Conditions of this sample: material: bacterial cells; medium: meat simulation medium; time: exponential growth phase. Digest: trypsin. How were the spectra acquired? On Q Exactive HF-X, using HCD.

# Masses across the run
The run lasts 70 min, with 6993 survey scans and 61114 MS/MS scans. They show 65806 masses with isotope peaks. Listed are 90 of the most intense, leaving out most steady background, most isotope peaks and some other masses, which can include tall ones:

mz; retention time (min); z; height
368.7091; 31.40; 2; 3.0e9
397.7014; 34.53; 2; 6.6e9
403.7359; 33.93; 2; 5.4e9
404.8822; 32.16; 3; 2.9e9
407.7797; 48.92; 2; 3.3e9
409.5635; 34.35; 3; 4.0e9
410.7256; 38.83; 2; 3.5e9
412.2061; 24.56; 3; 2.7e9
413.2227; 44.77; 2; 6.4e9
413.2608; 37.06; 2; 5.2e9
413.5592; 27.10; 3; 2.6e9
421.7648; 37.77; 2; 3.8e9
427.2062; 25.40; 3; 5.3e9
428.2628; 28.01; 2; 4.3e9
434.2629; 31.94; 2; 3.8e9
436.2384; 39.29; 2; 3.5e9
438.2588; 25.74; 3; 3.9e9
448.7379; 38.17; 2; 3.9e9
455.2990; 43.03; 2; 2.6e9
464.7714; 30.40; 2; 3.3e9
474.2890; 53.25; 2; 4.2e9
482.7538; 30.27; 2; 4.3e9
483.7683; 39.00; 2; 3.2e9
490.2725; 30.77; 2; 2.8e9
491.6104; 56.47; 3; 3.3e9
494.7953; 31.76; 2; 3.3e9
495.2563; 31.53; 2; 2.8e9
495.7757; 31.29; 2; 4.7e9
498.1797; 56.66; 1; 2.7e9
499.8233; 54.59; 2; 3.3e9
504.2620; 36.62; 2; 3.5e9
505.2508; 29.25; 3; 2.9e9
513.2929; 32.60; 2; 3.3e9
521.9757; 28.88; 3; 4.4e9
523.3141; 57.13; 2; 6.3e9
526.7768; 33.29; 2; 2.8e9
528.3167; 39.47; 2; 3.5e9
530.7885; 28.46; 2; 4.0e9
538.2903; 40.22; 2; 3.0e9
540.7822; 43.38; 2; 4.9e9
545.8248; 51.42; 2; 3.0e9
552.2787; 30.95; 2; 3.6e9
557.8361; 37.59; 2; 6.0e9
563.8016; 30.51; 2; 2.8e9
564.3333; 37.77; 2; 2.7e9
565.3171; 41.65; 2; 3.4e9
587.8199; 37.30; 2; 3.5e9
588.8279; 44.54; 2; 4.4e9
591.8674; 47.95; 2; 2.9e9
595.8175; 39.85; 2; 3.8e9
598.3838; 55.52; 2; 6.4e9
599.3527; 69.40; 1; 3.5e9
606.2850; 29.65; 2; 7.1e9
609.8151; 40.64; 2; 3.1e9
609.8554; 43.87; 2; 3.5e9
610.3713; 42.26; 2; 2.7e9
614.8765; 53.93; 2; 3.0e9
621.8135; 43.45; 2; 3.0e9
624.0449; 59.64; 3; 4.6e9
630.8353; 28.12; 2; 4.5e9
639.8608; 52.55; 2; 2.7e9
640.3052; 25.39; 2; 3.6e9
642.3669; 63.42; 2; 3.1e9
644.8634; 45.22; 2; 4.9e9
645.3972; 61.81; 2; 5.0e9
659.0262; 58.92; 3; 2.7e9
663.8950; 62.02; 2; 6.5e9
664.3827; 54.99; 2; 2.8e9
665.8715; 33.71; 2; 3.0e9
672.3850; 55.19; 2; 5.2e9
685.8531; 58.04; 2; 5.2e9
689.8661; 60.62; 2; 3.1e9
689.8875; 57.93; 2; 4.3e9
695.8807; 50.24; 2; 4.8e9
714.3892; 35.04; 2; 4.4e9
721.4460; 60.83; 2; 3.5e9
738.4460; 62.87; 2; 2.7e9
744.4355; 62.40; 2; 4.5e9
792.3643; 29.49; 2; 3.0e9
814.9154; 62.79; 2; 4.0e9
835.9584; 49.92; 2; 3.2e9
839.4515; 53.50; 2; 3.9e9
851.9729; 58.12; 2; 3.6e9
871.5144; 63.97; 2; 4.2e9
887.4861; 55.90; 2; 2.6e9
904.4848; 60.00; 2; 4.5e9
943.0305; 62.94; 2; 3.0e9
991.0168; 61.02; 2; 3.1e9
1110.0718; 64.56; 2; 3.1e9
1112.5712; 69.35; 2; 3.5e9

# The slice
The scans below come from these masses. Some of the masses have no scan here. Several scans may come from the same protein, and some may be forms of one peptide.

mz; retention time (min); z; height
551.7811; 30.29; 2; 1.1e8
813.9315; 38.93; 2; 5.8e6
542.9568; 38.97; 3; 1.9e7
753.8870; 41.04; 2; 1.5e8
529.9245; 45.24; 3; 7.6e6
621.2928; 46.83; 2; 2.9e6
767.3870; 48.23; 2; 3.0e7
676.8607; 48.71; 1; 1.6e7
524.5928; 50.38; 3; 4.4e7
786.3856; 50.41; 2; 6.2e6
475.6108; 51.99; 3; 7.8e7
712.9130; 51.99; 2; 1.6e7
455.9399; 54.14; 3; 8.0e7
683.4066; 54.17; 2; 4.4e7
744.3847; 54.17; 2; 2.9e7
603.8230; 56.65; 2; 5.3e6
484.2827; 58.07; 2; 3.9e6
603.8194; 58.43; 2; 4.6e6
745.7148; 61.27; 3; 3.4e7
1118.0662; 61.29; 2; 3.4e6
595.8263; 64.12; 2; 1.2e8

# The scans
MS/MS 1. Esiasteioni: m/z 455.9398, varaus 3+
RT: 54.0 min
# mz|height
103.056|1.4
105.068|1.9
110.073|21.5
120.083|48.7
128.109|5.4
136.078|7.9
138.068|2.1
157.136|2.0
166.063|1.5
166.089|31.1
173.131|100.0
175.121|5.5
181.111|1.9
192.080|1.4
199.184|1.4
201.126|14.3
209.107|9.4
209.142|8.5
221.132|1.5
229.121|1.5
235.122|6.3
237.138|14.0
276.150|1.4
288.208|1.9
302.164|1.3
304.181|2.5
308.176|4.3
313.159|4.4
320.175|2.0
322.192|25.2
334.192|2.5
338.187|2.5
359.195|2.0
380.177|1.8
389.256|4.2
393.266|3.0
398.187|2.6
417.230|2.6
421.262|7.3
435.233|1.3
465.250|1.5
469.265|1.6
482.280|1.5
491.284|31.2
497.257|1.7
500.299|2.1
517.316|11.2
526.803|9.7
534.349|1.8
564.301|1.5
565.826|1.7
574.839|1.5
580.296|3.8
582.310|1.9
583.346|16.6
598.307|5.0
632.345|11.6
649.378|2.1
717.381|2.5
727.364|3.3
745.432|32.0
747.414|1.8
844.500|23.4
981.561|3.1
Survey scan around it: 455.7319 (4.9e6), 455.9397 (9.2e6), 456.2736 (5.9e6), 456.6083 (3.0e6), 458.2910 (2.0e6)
Call: SILAHVLDQTLR [very strong]
Source protein: Valine--tRNA ligase (valS, A0A7Z8CWU0)
Explained peaks: {"110.07": "Imm-H", "173.13": "a(2)", "175.12": "y(1)", "181.11": "internal AH-CO", "201.13": "b(2)", "209.11": "internal AH", "209.14": "internal HV-CO", "229.12": "internal LD", "237.14": "internal HV", "288.21": "y(2)", "308.18": "internal AHV", "322.19": "internal LAH", "389.26": "y(3)", "421.26": "internal LAHV", "465.25": "internal HVLD", "482.28": "y(8)-H2O++", "491.28": "y(8)++", "517.32": "y(4)", "526.80": "y(9)++", "574.84": "y(10)-NH3++", "583.35": "y(10)++", "632.35": "y(5)", "745.43": "y(6)", "844.50": "y(7)", "981.56": "y(8)"}

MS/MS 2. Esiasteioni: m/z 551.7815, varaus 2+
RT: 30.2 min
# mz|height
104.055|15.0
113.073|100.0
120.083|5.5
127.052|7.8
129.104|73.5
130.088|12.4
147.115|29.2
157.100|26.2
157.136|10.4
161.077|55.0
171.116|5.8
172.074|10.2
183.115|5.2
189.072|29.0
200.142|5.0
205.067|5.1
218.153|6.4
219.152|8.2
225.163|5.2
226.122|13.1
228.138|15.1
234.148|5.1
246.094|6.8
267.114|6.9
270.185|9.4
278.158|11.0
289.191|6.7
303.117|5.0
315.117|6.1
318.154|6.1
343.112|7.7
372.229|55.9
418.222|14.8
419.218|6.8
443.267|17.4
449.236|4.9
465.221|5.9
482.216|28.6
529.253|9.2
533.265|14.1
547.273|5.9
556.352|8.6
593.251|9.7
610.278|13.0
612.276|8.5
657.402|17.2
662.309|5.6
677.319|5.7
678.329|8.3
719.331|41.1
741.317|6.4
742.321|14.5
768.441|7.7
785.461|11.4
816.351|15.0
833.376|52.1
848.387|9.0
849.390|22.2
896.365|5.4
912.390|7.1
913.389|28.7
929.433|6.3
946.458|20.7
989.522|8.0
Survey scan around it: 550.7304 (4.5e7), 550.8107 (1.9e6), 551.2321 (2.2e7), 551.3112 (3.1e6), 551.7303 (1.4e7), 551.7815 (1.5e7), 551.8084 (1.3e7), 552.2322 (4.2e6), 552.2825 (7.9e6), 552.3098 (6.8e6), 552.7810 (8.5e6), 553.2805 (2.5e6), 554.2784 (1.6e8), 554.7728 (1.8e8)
Call: GVLNGEDEAAK [very strong]
Source protein: Valine--tRNA ligase (valS, A0A7Z8CWU0)
Explained peaks: {"129.10": "a(2)", "130.09": "y(1)-NH3", "147.12": "y(1)", "157.10": "b(2)", "200.14": "y(2)-H2O", "218.15": "y(2)", "270.19": "b(3)", "289.19": "y(3)", "465.22": "y(9)-NH3++", "533.27": "y(5)", "662.31": "y(6)", "719.33": "y(7)", "816.35": "y(8)-NH3", "833.38": "y(8)", "929.43": "y(9)-NH3", "946.46": "y(9)"}
Probably mixed in: GMGNMQGM[+15.9949]MK/2 at m/z 550.73, with b(2) 189.07, b(3) 246.09, y(2) 278.16, y(4) 482.22, y(5) 610.28, y(6) 741.32, y(8) 912.39

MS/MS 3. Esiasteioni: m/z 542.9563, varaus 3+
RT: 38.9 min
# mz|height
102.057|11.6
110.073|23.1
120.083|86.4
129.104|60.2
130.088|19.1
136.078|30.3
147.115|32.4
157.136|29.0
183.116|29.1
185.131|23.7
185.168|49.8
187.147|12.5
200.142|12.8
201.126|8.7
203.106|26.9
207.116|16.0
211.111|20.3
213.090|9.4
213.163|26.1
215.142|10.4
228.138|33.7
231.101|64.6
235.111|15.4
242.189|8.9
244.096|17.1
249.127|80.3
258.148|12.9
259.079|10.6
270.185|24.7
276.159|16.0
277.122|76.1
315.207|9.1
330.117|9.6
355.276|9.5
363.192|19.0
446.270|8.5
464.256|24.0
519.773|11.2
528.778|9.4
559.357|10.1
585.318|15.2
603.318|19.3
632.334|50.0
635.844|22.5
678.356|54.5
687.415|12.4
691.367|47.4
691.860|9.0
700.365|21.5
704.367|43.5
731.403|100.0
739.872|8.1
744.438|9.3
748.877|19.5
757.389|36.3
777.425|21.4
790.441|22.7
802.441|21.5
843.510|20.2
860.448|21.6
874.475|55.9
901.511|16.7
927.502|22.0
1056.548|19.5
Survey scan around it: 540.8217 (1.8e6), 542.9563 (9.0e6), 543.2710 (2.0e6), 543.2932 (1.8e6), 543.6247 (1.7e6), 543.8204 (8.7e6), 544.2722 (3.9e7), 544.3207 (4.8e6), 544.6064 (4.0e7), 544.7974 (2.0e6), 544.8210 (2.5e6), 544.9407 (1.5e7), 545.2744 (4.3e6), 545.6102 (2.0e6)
Call: LNETIEHVTNLSEK [very strong]
Source protein: Valine--tRNA ligase (valS, A0A7Z8CWU0)
Explained peaks: {"102.06": "Imm-E", "110.07": "Imm-H", "129.10": "y(1)-H2O", "130.09": "y(1)-NH3", "147.12": "y(1)", "200.14": "a(2)", "211.11": "b(2)-NH3", "228.14": "b(2)", "258.15": "y(2)-H2O", "276.16": "y(2)", "363.19": "y(3)", "464.26": "y(8)++", "519.77": "y(9)-H2O++", "528.78": "y(9)++", "585.32": "y(10)++", "635.84": "y(11)++", "691.37": "y(6)", "691.86": "y(12)-NH3++", "700.37": "b(6)", "748.88": "y(13)-NH3++", "757.39": "y(13)++", "790.44": "y(7)", "927.50": "y(8)", "1056.55": "y(9)"}

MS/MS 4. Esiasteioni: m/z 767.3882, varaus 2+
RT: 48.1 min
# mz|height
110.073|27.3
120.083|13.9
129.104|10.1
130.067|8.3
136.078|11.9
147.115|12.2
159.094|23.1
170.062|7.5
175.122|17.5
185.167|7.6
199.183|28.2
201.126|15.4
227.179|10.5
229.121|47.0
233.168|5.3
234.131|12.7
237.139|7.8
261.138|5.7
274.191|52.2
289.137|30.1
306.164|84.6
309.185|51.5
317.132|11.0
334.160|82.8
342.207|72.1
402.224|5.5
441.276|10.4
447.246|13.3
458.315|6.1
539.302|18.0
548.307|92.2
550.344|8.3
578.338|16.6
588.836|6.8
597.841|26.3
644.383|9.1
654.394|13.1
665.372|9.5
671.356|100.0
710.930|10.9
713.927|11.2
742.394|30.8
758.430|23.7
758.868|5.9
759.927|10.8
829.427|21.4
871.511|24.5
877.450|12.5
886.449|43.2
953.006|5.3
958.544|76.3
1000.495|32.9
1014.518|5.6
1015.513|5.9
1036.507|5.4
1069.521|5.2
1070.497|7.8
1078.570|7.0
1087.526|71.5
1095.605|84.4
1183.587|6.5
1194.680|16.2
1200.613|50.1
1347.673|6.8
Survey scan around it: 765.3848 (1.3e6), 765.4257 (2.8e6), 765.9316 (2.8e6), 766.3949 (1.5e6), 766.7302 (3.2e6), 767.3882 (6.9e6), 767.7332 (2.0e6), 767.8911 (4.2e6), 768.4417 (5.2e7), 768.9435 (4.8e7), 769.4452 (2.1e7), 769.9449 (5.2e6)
Call: WFLSNGSAPGQDVR [very strong]
Source protein: Valine--tRNA ligase (valS, A0A7Z8CWU0)
Explained peaks: {"120.08": "Imm-F", "159.09": "Imm-W", "175.12": "y(1)", "201.13": "internal LS", "274.19": "y(2)", "306.16": "a(2)", "334.16": "b(2)", "447.25": "b(3)", "671.36": "y(6)", "742.39": "y(7)", "758.87": "parent-NH3++", "829.43": "y(8)", "886.45": "y(9)", "1000.50": "y(10)", "1069.52": "y(11)-H2O", "1070.50": "y(11)-NH3", "1087.53": "y(11)", "1183.59": "y(12)-NH3", "1200.61": "y(12)", "1347.67": "y(13)"}

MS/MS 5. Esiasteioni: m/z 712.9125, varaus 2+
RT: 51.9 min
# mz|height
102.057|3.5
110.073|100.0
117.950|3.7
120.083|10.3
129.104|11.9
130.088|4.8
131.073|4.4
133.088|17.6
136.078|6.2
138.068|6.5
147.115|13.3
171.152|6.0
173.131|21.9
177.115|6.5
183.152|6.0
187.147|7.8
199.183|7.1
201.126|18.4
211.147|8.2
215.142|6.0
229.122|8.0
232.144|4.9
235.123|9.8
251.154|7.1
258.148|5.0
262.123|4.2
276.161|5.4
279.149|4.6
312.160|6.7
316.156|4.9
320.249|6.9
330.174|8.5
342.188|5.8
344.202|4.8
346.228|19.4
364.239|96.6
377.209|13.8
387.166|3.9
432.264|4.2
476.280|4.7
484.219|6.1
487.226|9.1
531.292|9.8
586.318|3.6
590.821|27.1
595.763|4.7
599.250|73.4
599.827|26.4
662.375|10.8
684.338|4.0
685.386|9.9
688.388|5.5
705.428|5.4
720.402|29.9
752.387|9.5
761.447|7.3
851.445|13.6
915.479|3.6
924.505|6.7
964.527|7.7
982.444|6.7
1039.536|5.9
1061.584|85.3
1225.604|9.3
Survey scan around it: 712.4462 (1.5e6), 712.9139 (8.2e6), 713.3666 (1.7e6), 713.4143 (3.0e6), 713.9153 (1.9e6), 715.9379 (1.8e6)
Call: LLHPIMPFVTEK [very strong]
Source protein: Valine--tRNA ligase (valS, A0A7Z8CWU0)
Explained peaks: {"102.06": "Imm-E", "110.07": "Imm-H", "120.08": "Imm-F", "129.10": "y(1)-H2O", "130.09": "y(1)-NH3", "147.12": "y(1)", "173.13": "internal VT-CO", "183.15": "internal PI-CO", "199.18": "a(2)", "201.13": "internal VT", "211.15": "internal PI", "235.12": "internal HP", "251.15": "internal LH", "258.15": "y(2)-H2O", "276.16": "y(2)", "342.19": "internal PIM", "344.20": "internal PFV", "346.23": "b(3)-H2O", "364.24": "b(3)", "377.21": "y(3)", "476.28": "y(4)", "531.29": "y(9)++", "586.32": "internal PIMPF", "590.82": "y(10)-H2O++", "599.83": "y(10)++", "685.39": "internal PIMPFV", "705.43": "b(6)", "720.40": "y(6)", "851.45": "y(7)", "964.53": "y(8)", "1061.58": "y(9)"}

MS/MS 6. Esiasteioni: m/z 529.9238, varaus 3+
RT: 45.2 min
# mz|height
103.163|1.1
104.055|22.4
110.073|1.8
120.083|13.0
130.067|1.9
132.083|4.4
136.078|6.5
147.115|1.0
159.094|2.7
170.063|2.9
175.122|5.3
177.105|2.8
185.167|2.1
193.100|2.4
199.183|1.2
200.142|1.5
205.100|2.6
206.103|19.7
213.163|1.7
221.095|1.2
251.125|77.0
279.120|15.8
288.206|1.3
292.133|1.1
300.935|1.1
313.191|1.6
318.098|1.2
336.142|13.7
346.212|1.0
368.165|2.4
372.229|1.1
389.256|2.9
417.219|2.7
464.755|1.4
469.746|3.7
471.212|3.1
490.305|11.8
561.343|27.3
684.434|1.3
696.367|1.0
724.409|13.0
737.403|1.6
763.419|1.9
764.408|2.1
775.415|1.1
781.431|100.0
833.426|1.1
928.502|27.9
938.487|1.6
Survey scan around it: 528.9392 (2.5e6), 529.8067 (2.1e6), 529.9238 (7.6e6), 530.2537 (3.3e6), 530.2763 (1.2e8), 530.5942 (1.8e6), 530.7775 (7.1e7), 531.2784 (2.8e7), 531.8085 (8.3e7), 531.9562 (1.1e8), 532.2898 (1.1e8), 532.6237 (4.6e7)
Call: WM[+15.9949]ENVHDWVISR [weak]
Source protein: Valine--tRNA ligase (valS, A0A7Z8CWU0), if the peptide is right
Explained peaks: {"104.06": "Imm-M", "110.07": "Imm-H", "159.09": "Imm-W", "175.12": "y(1)", "775.42": "y(6)"}

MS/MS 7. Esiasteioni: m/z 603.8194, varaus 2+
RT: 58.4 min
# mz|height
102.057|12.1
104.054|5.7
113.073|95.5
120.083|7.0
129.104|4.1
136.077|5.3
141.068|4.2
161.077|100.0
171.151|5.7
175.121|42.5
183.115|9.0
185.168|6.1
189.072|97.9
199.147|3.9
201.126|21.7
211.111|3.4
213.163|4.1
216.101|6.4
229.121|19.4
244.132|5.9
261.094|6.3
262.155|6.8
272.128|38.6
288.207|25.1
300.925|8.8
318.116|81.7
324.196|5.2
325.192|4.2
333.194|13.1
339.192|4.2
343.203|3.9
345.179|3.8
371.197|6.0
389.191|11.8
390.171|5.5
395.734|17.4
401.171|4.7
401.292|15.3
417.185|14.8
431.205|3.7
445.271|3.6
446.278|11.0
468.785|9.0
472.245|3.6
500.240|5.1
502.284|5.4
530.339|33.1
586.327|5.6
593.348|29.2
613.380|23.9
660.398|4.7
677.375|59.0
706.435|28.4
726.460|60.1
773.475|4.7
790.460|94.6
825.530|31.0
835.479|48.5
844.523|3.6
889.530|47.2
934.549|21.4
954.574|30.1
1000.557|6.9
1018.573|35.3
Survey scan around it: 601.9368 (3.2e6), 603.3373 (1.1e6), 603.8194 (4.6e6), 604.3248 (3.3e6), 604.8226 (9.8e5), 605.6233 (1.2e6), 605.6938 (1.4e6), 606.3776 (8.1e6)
Call: GMEVLM[+15.9949]ELIR [strong]
Source protein: Valine--tRNA ligase (valS, A0A7Z8CWU0)
Explained peaks: {"102.06": "Imm-E", "104.05": "Imm-M", "161.08": "a(2)", "175.12": "y(1)", "185.17": "internal VL-CO", "189.07": "b(2)", "201.13": "internal EV-CO", "211.11": "internal EV-H2O", "213.16": "internal VL", "229.12": "internal EV", "261.09": "internal ME", "288.21": "y(2)", "318.12": "b(3)", "339.19": "y(5)++", "389.19": "a(4)", "395.73": "y(6)++", "401.29": "y(3)", "417.19": "b(4)", "445.27": "y(7)++", "530.34": "y(4)", "613.38": "y(5)-CH4SO", "677.38": "y(5)", "726.46": "y(6)-CH4SO", "790.46": "y(6)", "825.53": "y(7)-CH4SO", "889.53": "y(7)", "954.57": "y(8)-CH4SO", "1000.56": "y(8)-H2O", "1018.57": "y(8)"}

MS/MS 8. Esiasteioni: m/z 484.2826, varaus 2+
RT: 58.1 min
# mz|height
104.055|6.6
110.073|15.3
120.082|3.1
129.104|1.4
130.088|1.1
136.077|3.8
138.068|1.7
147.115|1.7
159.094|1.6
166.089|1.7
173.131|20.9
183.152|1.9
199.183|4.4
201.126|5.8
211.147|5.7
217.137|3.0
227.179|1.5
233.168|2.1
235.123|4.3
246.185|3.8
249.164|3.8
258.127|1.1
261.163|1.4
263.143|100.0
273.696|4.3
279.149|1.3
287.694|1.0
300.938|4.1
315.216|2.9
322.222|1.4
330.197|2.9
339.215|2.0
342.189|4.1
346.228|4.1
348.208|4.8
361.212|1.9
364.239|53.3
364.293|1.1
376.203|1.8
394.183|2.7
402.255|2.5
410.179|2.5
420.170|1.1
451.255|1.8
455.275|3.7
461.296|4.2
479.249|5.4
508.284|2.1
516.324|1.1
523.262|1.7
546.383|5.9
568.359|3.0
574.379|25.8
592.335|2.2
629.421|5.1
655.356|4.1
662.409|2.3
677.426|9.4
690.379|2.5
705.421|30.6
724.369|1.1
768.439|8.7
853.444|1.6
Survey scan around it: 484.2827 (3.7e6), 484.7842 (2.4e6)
Against scan 5, the neutral mass is about 457.26 Da lighter. The peaks in common include scan 5's b(3) and b(6). Shifted by that mass: scan 5's y(6) to 263.14 (y(2) here), y(7) to 394.18 (y(3) here).
Call: LLHPIMPF [very strong]
Source protein: Valine--tRNA ligase (valS, A0A7Z8CWU0)
Explained peaks: {"104.06": "Imm-M", "110.07": "Imm-H", "120.08": "Imm-F", "166.09": "y(1)", "183.15": "internal PI-CO", "199.18": "a(2)", "211.15": "internal PI", "227.18": "b(2)", "235.12": "internal HP", "263.14": "y(2)", "287.69": "b(5)++", "342.19": "internal PIM", "346.23": "b(3)-H2O", "348.21": "internal LHP", "364.24": "b(3)", "394.18": "y(3)", "461.30": "b(4)", "479.25": "internal HPIM", "546.38": "a(5)", "574.38": "b(5)", "677.43": "a(6)", "705.42": "b(6)"}

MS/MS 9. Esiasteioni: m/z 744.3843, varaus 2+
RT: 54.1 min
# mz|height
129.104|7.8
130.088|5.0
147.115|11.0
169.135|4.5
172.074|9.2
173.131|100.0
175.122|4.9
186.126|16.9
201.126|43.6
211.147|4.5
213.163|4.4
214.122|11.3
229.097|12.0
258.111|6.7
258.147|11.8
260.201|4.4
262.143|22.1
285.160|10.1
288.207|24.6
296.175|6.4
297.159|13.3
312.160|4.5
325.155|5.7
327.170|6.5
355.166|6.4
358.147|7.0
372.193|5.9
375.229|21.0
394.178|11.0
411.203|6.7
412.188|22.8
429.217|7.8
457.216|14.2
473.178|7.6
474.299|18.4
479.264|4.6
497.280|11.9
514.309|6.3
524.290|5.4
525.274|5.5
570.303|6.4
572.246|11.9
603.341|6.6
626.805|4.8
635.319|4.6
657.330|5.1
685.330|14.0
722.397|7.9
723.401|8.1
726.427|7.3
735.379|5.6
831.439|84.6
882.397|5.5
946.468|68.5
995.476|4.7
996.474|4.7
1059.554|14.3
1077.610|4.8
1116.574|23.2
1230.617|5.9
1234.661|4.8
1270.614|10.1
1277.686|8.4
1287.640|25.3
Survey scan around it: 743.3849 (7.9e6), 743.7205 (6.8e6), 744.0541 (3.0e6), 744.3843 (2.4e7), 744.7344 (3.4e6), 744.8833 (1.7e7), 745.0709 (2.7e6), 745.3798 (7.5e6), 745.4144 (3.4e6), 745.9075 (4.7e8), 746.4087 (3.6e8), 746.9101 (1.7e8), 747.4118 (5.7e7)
Call: SLGNGIDPMEVIDK [very strong]
Source protein: Valine--tRNA ligase (valS, A0A7Z8CWU0)
Explained peaks: {"129.10": "y(1)-H2O", "130.09": "y(1)-NH3", "147.12": "y(1)", "172.07": "internal GN", "173.13": "a(2)", "201.13": "b(2)", "213.16": "internal VI", "229.10": "internal GNG", "258.15": "b(3)", "262.14": "y(2)", "285.16": "internal LGN", "355.17": "b(4)-NH3", "358.15": "internal PME", "372.19": "b(4)", "375.23": "y(3)", "411.20": "b(5)-H2O", "412.19": "b(5)-NH3", "429.22": "b(5)", "457.22": "internal IDPM", "473.18": "internal DPME", "474.30": "y(4)", "524.29": "b(6)-H2O", "525.27": "b(6)-NH3", "570.30": "internal PMEVI", "603.34": "y(5)", "635.32": "y(12)-H2O++", "657.33": "b(7)", "685.33": "internal PMEVID", "735.38": "parent-H2O++", "831.44": "y(7)", "946.47": "y(8)", "1059.55": "y(9)", "1116.57": "y(10)", "1230.62": "y(11)", "1270.61": "y(12)-NH3", "1287.64": "y(12)"}

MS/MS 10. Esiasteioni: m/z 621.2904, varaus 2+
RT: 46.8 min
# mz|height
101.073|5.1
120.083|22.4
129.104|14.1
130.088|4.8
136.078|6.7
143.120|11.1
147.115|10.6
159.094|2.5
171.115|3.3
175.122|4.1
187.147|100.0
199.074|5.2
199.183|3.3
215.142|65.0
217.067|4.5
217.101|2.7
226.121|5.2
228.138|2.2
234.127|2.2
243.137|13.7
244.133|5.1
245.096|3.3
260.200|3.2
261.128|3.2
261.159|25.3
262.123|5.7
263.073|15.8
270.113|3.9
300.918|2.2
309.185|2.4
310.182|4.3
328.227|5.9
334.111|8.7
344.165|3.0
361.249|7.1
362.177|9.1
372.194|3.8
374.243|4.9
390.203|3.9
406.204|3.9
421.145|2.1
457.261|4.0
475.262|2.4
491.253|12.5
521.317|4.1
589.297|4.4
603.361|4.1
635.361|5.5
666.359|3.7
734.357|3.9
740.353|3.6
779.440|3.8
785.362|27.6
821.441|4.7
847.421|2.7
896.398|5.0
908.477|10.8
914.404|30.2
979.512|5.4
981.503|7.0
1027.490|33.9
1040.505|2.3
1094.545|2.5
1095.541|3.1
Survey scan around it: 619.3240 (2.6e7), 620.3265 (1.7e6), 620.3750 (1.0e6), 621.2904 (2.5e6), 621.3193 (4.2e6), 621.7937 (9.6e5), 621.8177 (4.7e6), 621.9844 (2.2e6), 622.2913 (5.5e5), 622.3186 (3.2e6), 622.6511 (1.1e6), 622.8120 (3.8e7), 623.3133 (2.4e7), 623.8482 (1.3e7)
Call: M[+15.9949]DASWNFINK [strong]
Source protein: Valine--tRNA ligase (valS, A0A7Z8CWU0)
Explained peaks: {"120.08": "Imm-F", "129.10": "y(1)-H2O", "130.09": "y(1)-NH3", "147.12": "y(1)", "159.09": "Imm-W", "199.07": "b(2)-CH4SO", "244.13": "y(2)-NH3", "261.16": "y(2)", "263.07": "b(2)", "270.11": "b(3)-CH4SO", "334.11": "b(3)", "374.24": "y(3)", "421.15": "b(4)", "521.32": "y(4)", "589.30": "parent-CH4SO++", "635.36": "y(5)", "821.44": "y(6)", "908.48": "y(7)", "979.51": "y(8)", "1094.55": "y(9)"}
Probably mixed in: FNSDINLEYK/2 at m/z 621.81, with b(2) 262.12, y(2) 310.18, y(5) 666.36, y(6) 779.44, y(8) 981.50, y(9) 1095.54

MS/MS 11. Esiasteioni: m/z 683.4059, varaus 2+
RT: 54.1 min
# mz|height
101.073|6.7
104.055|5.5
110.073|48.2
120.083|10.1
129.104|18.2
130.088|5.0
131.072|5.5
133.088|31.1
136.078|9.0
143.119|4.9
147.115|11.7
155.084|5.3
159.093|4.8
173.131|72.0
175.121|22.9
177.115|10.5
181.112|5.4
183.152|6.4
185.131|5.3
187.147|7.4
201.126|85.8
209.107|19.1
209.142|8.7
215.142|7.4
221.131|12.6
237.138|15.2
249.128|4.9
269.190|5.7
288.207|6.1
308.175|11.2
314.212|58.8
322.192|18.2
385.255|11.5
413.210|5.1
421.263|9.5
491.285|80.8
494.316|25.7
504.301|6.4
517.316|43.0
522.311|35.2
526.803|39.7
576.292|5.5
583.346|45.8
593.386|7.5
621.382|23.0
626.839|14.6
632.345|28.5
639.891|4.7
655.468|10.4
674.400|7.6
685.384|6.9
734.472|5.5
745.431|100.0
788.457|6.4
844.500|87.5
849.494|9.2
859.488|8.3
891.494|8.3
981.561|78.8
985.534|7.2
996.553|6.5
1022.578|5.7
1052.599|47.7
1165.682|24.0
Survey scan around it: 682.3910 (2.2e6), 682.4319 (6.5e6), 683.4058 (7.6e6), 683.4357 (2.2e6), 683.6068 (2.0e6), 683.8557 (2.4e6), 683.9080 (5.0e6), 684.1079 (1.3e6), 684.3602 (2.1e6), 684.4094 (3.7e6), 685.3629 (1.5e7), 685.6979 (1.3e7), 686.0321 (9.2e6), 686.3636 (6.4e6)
Same neutral mass as scan 1, in a different charge state and at about the same time. Shared peaks include scan 1's y(4), y(5), y(6), y(7), y(8), y(8)++, y(9)++ and y(10)++.
Call: SILAHVLDQTLR [very strong]
Source protein: Valine--tRNA ligase (valS, A0A7Z8CWU0)
Explained peaks: {"101.07": "Imm-Q", "110.07": "Imm-H", "173.13": "a(2)", "175.12": "y(1)", "181.11": "internal AH-CO", "185.13": "internal LA", "187.15": "internal TL-CO", "201.13": "b(2)", "209.11": "internal AH", "209.14": "internal HV-CO", "215.14": "internal TL", "237.14": "internal HV", "288.21": "y(2)", "308.18": "internal AHV", "314.21": "b(3)", "322.19": "internal LAH", "421.26": "internal LAHV", "491.29": "y(8)++", "494.32": "a(5)", "504.30": "b(5)-H2O", "517.32": "y(4)", "522.31": "b(5)", "526.80": "y(9)++", "583.35": "y(10)++", "593.39": "a(6)", "621.38": "b(6)", "632.35": "y(5)", "639.89": "y(11)++", "674.40": "parent-H2O++", "734.47": "b(7)", "745.43": "y(6)", "844.50": "y(7)", "849.49": "b(8)", "981.56": "y(8)", "1052.60": "y(9)", "1165.68": "y(10)"}

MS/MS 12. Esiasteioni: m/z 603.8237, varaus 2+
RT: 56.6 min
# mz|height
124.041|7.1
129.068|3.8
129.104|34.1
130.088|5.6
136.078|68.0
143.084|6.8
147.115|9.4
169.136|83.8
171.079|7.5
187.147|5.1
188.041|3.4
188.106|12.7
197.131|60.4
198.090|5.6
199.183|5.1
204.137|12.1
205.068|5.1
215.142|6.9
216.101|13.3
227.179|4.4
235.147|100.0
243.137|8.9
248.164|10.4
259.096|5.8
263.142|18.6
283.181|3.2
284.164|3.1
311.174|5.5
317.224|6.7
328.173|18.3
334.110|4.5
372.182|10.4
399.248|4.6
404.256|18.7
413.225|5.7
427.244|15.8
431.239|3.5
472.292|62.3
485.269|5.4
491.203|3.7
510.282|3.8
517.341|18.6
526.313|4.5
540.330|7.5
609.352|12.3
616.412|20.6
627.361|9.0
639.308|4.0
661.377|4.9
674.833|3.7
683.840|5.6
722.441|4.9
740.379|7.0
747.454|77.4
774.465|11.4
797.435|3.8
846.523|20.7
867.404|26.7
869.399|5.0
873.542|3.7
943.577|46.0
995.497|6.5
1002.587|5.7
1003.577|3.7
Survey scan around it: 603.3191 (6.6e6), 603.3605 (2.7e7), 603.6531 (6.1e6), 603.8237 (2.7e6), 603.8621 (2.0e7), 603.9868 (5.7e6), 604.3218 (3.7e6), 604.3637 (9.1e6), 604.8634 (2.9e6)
Call: GM[+15.9949]EVLMELIR [strong]
Source protein: Valine--tRNA ligase (valS, A0A7Z8CWU0)
Explained peaks: {"205.07": "b(2)", "334.11": "b(3)", "661.38": "y(5)", "774.47": "y(6)"}

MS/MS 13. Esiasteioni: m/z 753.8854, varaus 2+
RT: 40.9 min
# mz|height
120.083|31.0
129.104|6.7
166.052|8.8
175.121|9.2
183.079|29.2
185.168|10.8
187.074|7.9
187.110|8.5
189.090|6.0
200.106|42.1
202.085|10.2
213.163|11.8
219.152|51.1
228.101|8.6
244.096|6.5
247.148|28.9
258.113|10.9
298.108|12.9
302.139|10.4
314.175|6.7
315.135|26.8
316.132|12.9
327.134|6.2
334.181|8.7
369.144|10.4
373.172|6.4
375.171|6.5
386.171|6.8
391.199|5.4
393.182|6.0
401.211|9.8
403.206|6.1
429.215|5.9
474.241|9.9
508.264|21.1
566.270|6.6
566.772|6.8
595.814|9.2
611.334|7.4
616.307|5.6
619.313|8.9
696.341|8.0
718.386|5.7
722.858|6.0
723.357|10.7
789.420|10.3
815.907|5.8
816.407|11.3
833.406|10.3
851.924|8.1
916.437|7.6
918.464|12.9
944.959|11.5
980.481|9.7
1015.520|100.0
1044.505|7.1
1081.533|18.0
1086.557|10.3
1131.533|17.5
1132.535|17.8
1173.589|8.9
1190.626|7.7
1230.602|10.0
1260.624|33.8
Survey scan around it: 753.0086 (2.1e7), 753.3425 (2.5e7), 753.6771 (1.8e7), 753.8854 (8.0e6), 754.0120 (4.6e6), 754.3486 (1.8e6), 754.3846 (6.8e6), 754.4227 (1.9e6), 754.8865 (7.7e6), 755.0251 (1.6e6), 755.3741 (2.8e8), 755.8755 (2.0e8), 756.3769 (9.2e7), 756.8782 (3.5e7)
Call: FVSSAPEAVVESER [very strong]
Source protein: Valine--tRNA ligase (valS, A0A7Z8CWU0)
Explained peaks: {"120.08": "Imm-F", "175.12": "y(1)", "187.11": "internal VS", "219.15": "a(2)", "247.15": "b(2)", "334.18": "b(3)", "391.20": "y(3)", "403.21": "b(4)-H2O", "474.24": "b(5)-H2O", "508.26": "y(9)++", "619.31": "y(5)", "718.39": "y(6)", "789.42": "y(7)", "918.46": "y(8)", "1015.52": "y(9)", "1086.56": "y(10)", "1173.59": "y(11)", "1260.62": "y(12)"}

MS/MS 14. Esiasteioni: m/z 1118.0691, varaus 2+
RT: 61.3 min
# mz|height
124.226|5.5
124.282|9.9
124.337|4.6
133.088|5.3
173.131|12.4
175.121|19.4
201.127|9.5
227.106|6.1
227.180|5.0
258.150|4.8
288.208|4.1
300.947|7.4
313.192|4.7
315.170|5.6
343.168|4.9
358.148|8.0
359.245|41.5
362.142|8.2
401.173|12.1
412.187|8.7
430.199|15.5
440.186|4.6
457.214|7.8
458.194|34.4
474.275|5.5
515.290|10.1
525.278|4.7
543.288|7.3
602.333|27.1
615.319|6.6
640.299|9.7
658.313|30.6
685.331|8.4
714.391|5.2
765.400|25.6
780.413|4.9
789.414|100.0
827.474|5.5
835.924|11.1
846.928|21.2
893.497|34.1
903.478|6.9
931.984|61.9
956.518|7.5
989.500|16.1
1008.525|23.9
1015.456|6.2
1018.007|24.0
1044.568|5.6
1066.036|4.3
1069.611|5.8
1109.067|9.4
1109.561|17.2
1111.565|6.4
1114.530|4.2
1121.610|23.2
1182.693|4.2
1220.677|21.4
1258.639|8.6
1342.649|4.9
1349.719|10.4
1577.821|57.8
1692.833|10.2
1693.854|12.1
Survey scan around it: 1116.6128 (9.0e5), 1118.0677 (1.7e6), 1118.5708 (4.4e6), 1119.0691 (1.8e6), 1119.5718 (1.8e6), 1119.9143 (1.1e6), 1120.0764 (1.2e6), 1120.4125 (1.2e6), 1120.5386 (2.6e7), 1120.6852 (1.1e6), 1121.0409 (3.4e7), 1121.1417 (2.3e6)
Call: SLGN[+0.9840]GIDPMEVIDKYGADALR [very strong]
Source protein: Valine--tRNA ligase (valS, A0A7Z8CWU0)
Explained peaks: {"173.13": "a(2)", "175.12": "y(1)", "201.13": "b(2)", "258.15": "b(3)", "288.21": "y(2)", "343.17": "internal LGN[+0.9840]G", "358.15": "internal PME", "359.25": "y(3)", "401.17": "internal N[+0.9840]GID", "412.19": "b(5)-H2O", "430.20": "b(5)", "474.28": "y(4)", "515.29": "a(6)", "525.28": "b(6)-H2O", "543.29": "b(6)", "602.33": "y(6)", "640.30": "b(7)-H2O", "658.31": "b(7)", "685.33": "internal PMEVID", "765.40": "y(7)", "780.41": "y(14)-H2O++", "789.41": "y(14)++", "846.93": "y(15)++", "893.50": "y(8)", "903.48": "y(16)++", "931.98": "y(17)++", "989.50": "y(18)++", "1008.53": "y(9)", "1015.46": "b(10)", "1018.01": "y(19)++", "1066.04": "y(20)-NH3++", "1109.07": "parent-H2O++", "1109.56": "parent-NH3++", "1114.53": "b(11)", "1121.61": "y(10)", "1220.68": "y(11)", "1342.65": "b(13)", "1349.72": "y(12)", "1577.82": "y(14)"}

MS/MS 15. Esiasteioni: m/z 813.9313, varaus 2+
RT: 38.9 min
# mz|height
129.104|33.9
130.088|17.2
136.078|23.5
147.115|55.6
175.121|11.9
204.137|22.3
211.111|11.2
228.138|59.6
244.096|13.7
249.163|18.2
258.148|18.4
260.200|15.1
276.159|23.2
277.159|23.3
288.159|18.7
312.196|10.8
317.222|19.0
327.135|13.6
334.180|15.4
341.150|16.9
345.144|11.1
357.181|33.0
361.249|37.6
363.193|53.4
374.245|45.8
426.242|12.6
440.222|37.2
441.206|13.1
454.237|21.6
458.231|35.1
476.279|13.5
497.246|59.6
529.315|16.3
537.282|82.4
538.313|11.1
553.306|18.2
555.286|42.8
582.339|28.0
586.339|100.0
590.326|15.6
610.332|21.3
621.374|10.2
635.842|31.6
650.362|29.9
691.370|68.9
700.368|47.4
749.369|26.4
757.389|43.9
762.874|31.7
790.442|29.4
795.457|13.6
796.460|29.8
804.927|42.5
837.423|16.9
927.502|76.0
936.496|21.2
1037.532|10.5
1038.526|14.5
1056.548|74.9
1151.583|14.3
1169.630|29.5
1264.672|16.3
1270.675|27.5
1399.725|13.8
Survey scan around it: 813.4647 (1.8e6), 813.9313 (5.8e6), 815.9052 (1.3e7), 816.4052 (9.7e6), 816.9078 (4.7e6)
Same neutral mass as scan 3, in a different charge state and at about the same time. Shared peaks include scan 3's y(2), y(3), y(6), y(7), y(8), y(9), y(11)++ and y(13)++.
Call: LNETIEHVTNLSEK [very strong]
Source protein: Valine--tRNA ligase (valS, A0A7Z8CWU0)
Explained peaks: {"129.10": "y(1)-H2O", "130.09": "y(1)-NH3", "147.12": "y(1)", "211.11": "b(2)-NH3", "228.14": "b(2)", "244.10": "internal NE", "258.15": "y(2)-H2O", "276.16": "y(2)", "327.14": "internal NET-H2O", "345.14": "internal NET", "357.18": "b(3)", "363.19": "y(3)", "440.22": "b(4)-H2O", "441.21": "b(4)-NH3", "458.23": "b(4)", "476.28": "y(4)", "553.31": "b(5)-H2O", "590.33": "y(5)", "635.84": "y(11)++", "691.37": "y(6)", "700.37": "y(12)++", "757.39": "y(13)++", "790.44": "y(7)", "804.93": "parent-H2O++", "837.42": "b(7)", "927.50": "y(8)", "936.50": "b(8)", "1037.53": "b(9)", "1038.53": "y(9)-H2O", "1056.55": "y(9)", "1151.58": "b(10)", "1169.63": "y(10)", "1264.67": "b(11)", "1270.68": "y(11)", "1399.73": "y(12)"}

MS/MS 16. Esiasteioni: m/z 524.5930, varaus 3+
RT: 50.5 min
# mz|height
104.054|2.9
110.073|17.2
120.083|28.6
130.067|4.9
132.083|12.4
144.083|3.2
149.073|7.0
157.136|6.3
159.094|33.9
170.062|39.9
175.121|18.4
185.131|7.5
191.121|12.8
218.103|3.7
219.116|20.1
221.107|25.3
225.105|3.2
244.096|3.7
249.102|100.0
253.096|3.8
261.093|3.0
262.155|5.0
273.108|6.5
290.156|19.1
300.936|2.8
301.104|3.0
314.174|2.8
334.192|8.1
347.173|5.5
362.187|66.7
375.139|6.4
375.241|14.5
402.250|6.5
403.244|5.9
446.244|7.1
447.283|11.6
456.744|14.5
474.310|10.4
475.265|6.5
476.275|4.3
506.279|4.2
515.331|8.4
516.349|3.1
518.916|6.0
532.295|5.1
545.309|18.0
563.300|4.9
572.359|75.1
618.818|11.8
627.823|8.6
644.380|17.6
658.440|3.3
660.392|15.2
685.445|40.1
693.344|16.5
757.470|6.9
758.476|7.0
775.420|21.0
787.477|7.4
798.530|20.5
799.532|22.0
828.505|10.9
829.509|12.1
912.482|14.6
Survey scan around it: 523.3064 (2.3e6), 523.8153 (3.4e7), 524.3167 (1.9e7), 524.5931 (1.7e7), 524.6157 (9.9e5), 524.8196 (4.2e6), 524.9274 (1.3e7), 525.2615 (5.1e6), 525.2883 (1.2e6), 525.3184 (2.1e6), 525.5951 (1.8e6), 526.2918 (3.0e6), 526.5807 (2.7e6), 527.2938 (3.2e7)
Call: WMENVHDWVISR [very strong]
Source protein: Valine--tRNA ligase (valS, A0A7Z8CWU0)
Explained peaks: {"104.05": "Imm-M", "110.07": "Imm-H", "159.09": "Imm-W", "175.12": "y(1)", "262.16": "y(2)", "375.14": "internal MEN", "375.24": "y(3)", "456.74": "y(7)++", "474.31": "y(4)", "506.28": "y(8)++", "518.92": "parent-NH3+++", "563.30": "y(9)++", "618.82": "y(10)-H2O++", "627.82": "y(10)++", "660.39": "y(5)", "693.34": "y(11)++", "775.42": "y(6)", "912.48": "y(7)"}
Probably mixed in: FAALVVVGDR/2 at m/z 523.81, with b(2) 219.12, b(3) 290.16, y(3) 347.17, y(4) 446.24, y(5) 545.31, y(6) 644.38, b(8) 757.47, y(8) 828.51

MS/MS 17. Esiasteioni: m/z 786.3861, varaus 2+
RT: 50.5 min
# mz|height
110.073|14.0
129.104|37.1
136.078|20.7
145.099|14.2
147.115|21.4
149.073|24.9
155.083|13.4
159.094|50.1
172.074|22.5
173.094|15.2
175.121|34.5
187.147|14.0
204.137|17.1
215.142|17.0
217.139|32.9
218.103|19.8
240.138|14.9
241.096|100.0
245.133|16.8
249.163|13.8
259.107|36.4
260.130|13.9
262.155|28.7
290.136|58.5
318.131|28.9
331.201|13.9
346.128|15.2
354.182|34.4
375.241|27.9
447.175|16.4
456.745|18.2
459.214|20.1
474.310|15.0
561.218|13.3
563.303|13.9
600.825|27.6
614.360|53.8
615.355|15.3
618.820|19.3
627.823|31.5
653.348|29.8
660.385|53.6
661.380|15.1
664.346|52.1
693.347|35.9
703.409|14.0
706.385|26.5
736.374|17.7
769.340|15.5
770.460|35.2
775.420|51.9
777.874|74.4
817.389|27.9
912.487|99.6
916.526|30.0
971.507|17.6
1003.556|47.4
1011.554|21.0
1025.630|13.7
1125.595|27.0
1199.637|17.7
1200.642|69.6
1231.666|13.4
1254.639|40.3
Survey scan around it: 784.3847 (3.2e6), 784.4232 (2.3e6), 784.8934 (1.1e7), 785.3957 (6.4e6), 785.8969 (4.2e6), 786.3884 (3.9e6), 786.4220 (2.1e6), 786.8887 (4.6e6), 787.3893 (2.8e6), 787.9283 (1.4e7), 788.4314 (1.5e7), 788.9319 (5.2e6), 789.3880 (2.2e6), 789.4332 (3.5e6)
Same neutral mass as scan 16, in a different charge state and at about the same time. Shared peaks include scan 16's y(3), y(4), y(6), y(7), y(7)++, y(9)++, y(10)++ and y(11)++.
Call: WMENVHDWVISR [very strong]
Source protein: Valine--tRNA ligase (valS, A0A7Z8CWU0)
Explained peaks: {"110.07": "Imm-H", "159.09": "Imm-W", "175.12": "y(1)", "262.16": "y(2)", "290.14": "a(2)", "318.13": "b(2)", "375.24": "y(3)", "447.18": "b(3)", "456.75": "y(7)++", "474.31": "y(4)", "561.22": "b(4)", "563.30": "y(9)++", "618.82": "y(10)-H2O++", "627.82": "y(10)++", "693.35": "y(11)++", "775.42": "y(6)", "777.87": "parent-NH3++", "912.49": "y(7)", "1011.55": "y(8)", "1125.60": "y(9)", "1254.64": "y(10)"}

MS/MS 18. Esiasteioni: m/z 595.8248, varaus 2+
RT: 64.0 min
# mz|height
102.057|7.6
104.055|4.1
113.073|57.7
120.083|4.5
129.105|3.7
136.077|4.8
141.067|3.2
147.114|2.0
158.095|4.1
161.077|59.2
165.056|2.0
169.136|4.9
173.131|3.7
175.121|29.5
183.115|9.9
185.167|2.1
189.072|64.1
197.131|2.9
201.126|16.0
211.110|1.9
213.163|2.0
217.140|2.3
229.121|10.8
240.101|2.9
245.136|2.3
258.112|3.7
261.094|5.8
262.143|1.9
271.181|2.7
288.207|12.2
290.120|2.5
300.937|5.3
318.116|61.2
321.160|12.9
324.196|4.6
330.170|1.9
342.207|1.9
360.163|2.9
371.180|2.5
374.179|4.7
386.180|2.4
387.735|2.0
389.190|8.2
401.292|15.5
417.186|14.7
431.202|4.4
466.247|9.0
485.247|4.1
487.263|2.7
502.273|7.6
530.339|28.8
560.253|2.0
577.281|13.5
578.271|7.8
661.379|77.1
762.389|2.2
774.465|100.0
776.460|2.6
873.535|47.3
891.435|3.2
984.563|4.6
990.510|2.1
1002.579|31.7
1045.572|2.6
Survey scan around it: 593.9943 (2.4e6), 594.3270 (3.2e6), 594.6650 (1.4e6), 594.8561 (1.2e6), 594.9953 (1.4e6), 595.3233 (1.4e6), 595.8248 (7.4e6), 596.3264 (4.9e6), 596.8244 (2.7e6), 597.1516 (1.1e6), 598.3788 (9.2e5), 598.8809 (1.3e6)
Compared with scan 7, the neutral mass is about 15.99 Da lighter. Recurring here: scan 7's b(2), b(3), b(4), y(1), y(2), y(3) and y(4). Shifted by that mass, divided by the ion's charge: scan 7's y(5) to 661.38, y(6) to 774.47, y(6)++ to 387.74, y(7) to 873.54, y(8) to 1002.58.
Call: GMEVLMELIR [very strong]
Source protein: Valine--tRNA ligase (valS, A0A7Z8CWU0)
Explained peaks: {"102.06": "Imm-E", "104.06": "Imm-M", "158.10": "y(1)-NH3", "161.08": "a(2)", "175.12": "y(1)", "185.17": "internal VL-CO", "189.07": "b(2)", "201.13": "internal EV-CO", "211.11": "internal EV-H2O", "213.16": "internal VL", "217.14": "internal LM-CO", "229.12": "internal EV", "245.14": "internal LM", "261.09": "internal ME", "271.18": "y(2)-NH3", "288.21": "y(2)", "290.12": "a(3)", "318.12": "b(3)", "324.20": "internal EVL-H2O", "342.21": "internal EVL", "360.16": "internal MEV", "374.18": "internal LME", "387.74": "y(6)++", "389.19": "a(4)", "401.29": "y(3)", "417.19": "b(4)", "487.26": "internal LMEL", "530.34": "y(4)", "661.38": "y(5)", "774.47": "y(6)", "873.54": "y(7)", "984.56": "y(8)-H2O", "1002.58": "y(8)"}

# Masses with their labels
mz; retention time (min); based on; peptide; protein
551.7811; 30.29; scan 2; GVLNGEDEAAK; valS
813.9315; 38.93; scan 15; LNETIEHVTNLSEK; valS
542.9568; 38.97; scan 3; LNETIEHVTNLSEK; valS
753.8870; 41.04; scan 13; FVSSAPEAVVESER; valS
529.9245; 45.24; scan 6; WM[+15.9949]ENVHDWVISR (uncertain); valS, if the peptide is right
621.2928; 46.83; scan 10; M[+15.9949]DASWNFINK; valS
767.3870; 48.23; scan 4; WFLSNGSAPGQDVR; valS
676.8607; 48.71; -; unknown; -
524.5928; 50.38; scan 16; WMENVHDWVISR; valS
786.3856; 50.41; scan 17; WMENVHDWVISR; valS
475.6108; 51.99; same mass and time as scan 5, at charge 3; LLHPIMPFVTEK; valS
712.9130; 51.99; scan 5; LLHPIMPFVTEK; valS
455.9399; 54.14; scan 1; SILAHVLDQTLR; valS
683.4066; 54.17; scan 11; SILAHVLDQTLR; valS
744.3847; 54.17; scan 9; SLGNGIDPMEVIDK; valS
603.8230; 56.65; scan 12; GM[+15.9949]EVLMELIR; valS
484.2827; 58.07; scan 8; LLHPIMPF; valS
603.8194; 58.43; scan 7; GMEVLM[+15.9949]ELIR; valS
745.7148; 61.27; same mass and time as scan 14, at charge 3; SLGN[+0.9840]GIDPMEVIDKYGADALR; valS
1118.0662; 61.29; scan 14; SLGN[+0.9840]GIDPMEVIDKYGADALR; valS
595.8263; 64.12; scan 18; GMEVLMELIR; valS

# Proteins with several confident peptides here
- Scans 1, 2, 3, 4, 5, 7, 8, 9, 10, 11, 12, 13, 14, 15, 16, 17 and 18: 12 peptides of Valine--tRNA ligase (valS, A0A7Z8CWU0). These scans cover residues 398-409, 528-562, 568-577, 614-627, 655-665, 670-693, 725-734 and 844-857 of its 881 residues. Scan 6 may belong here too.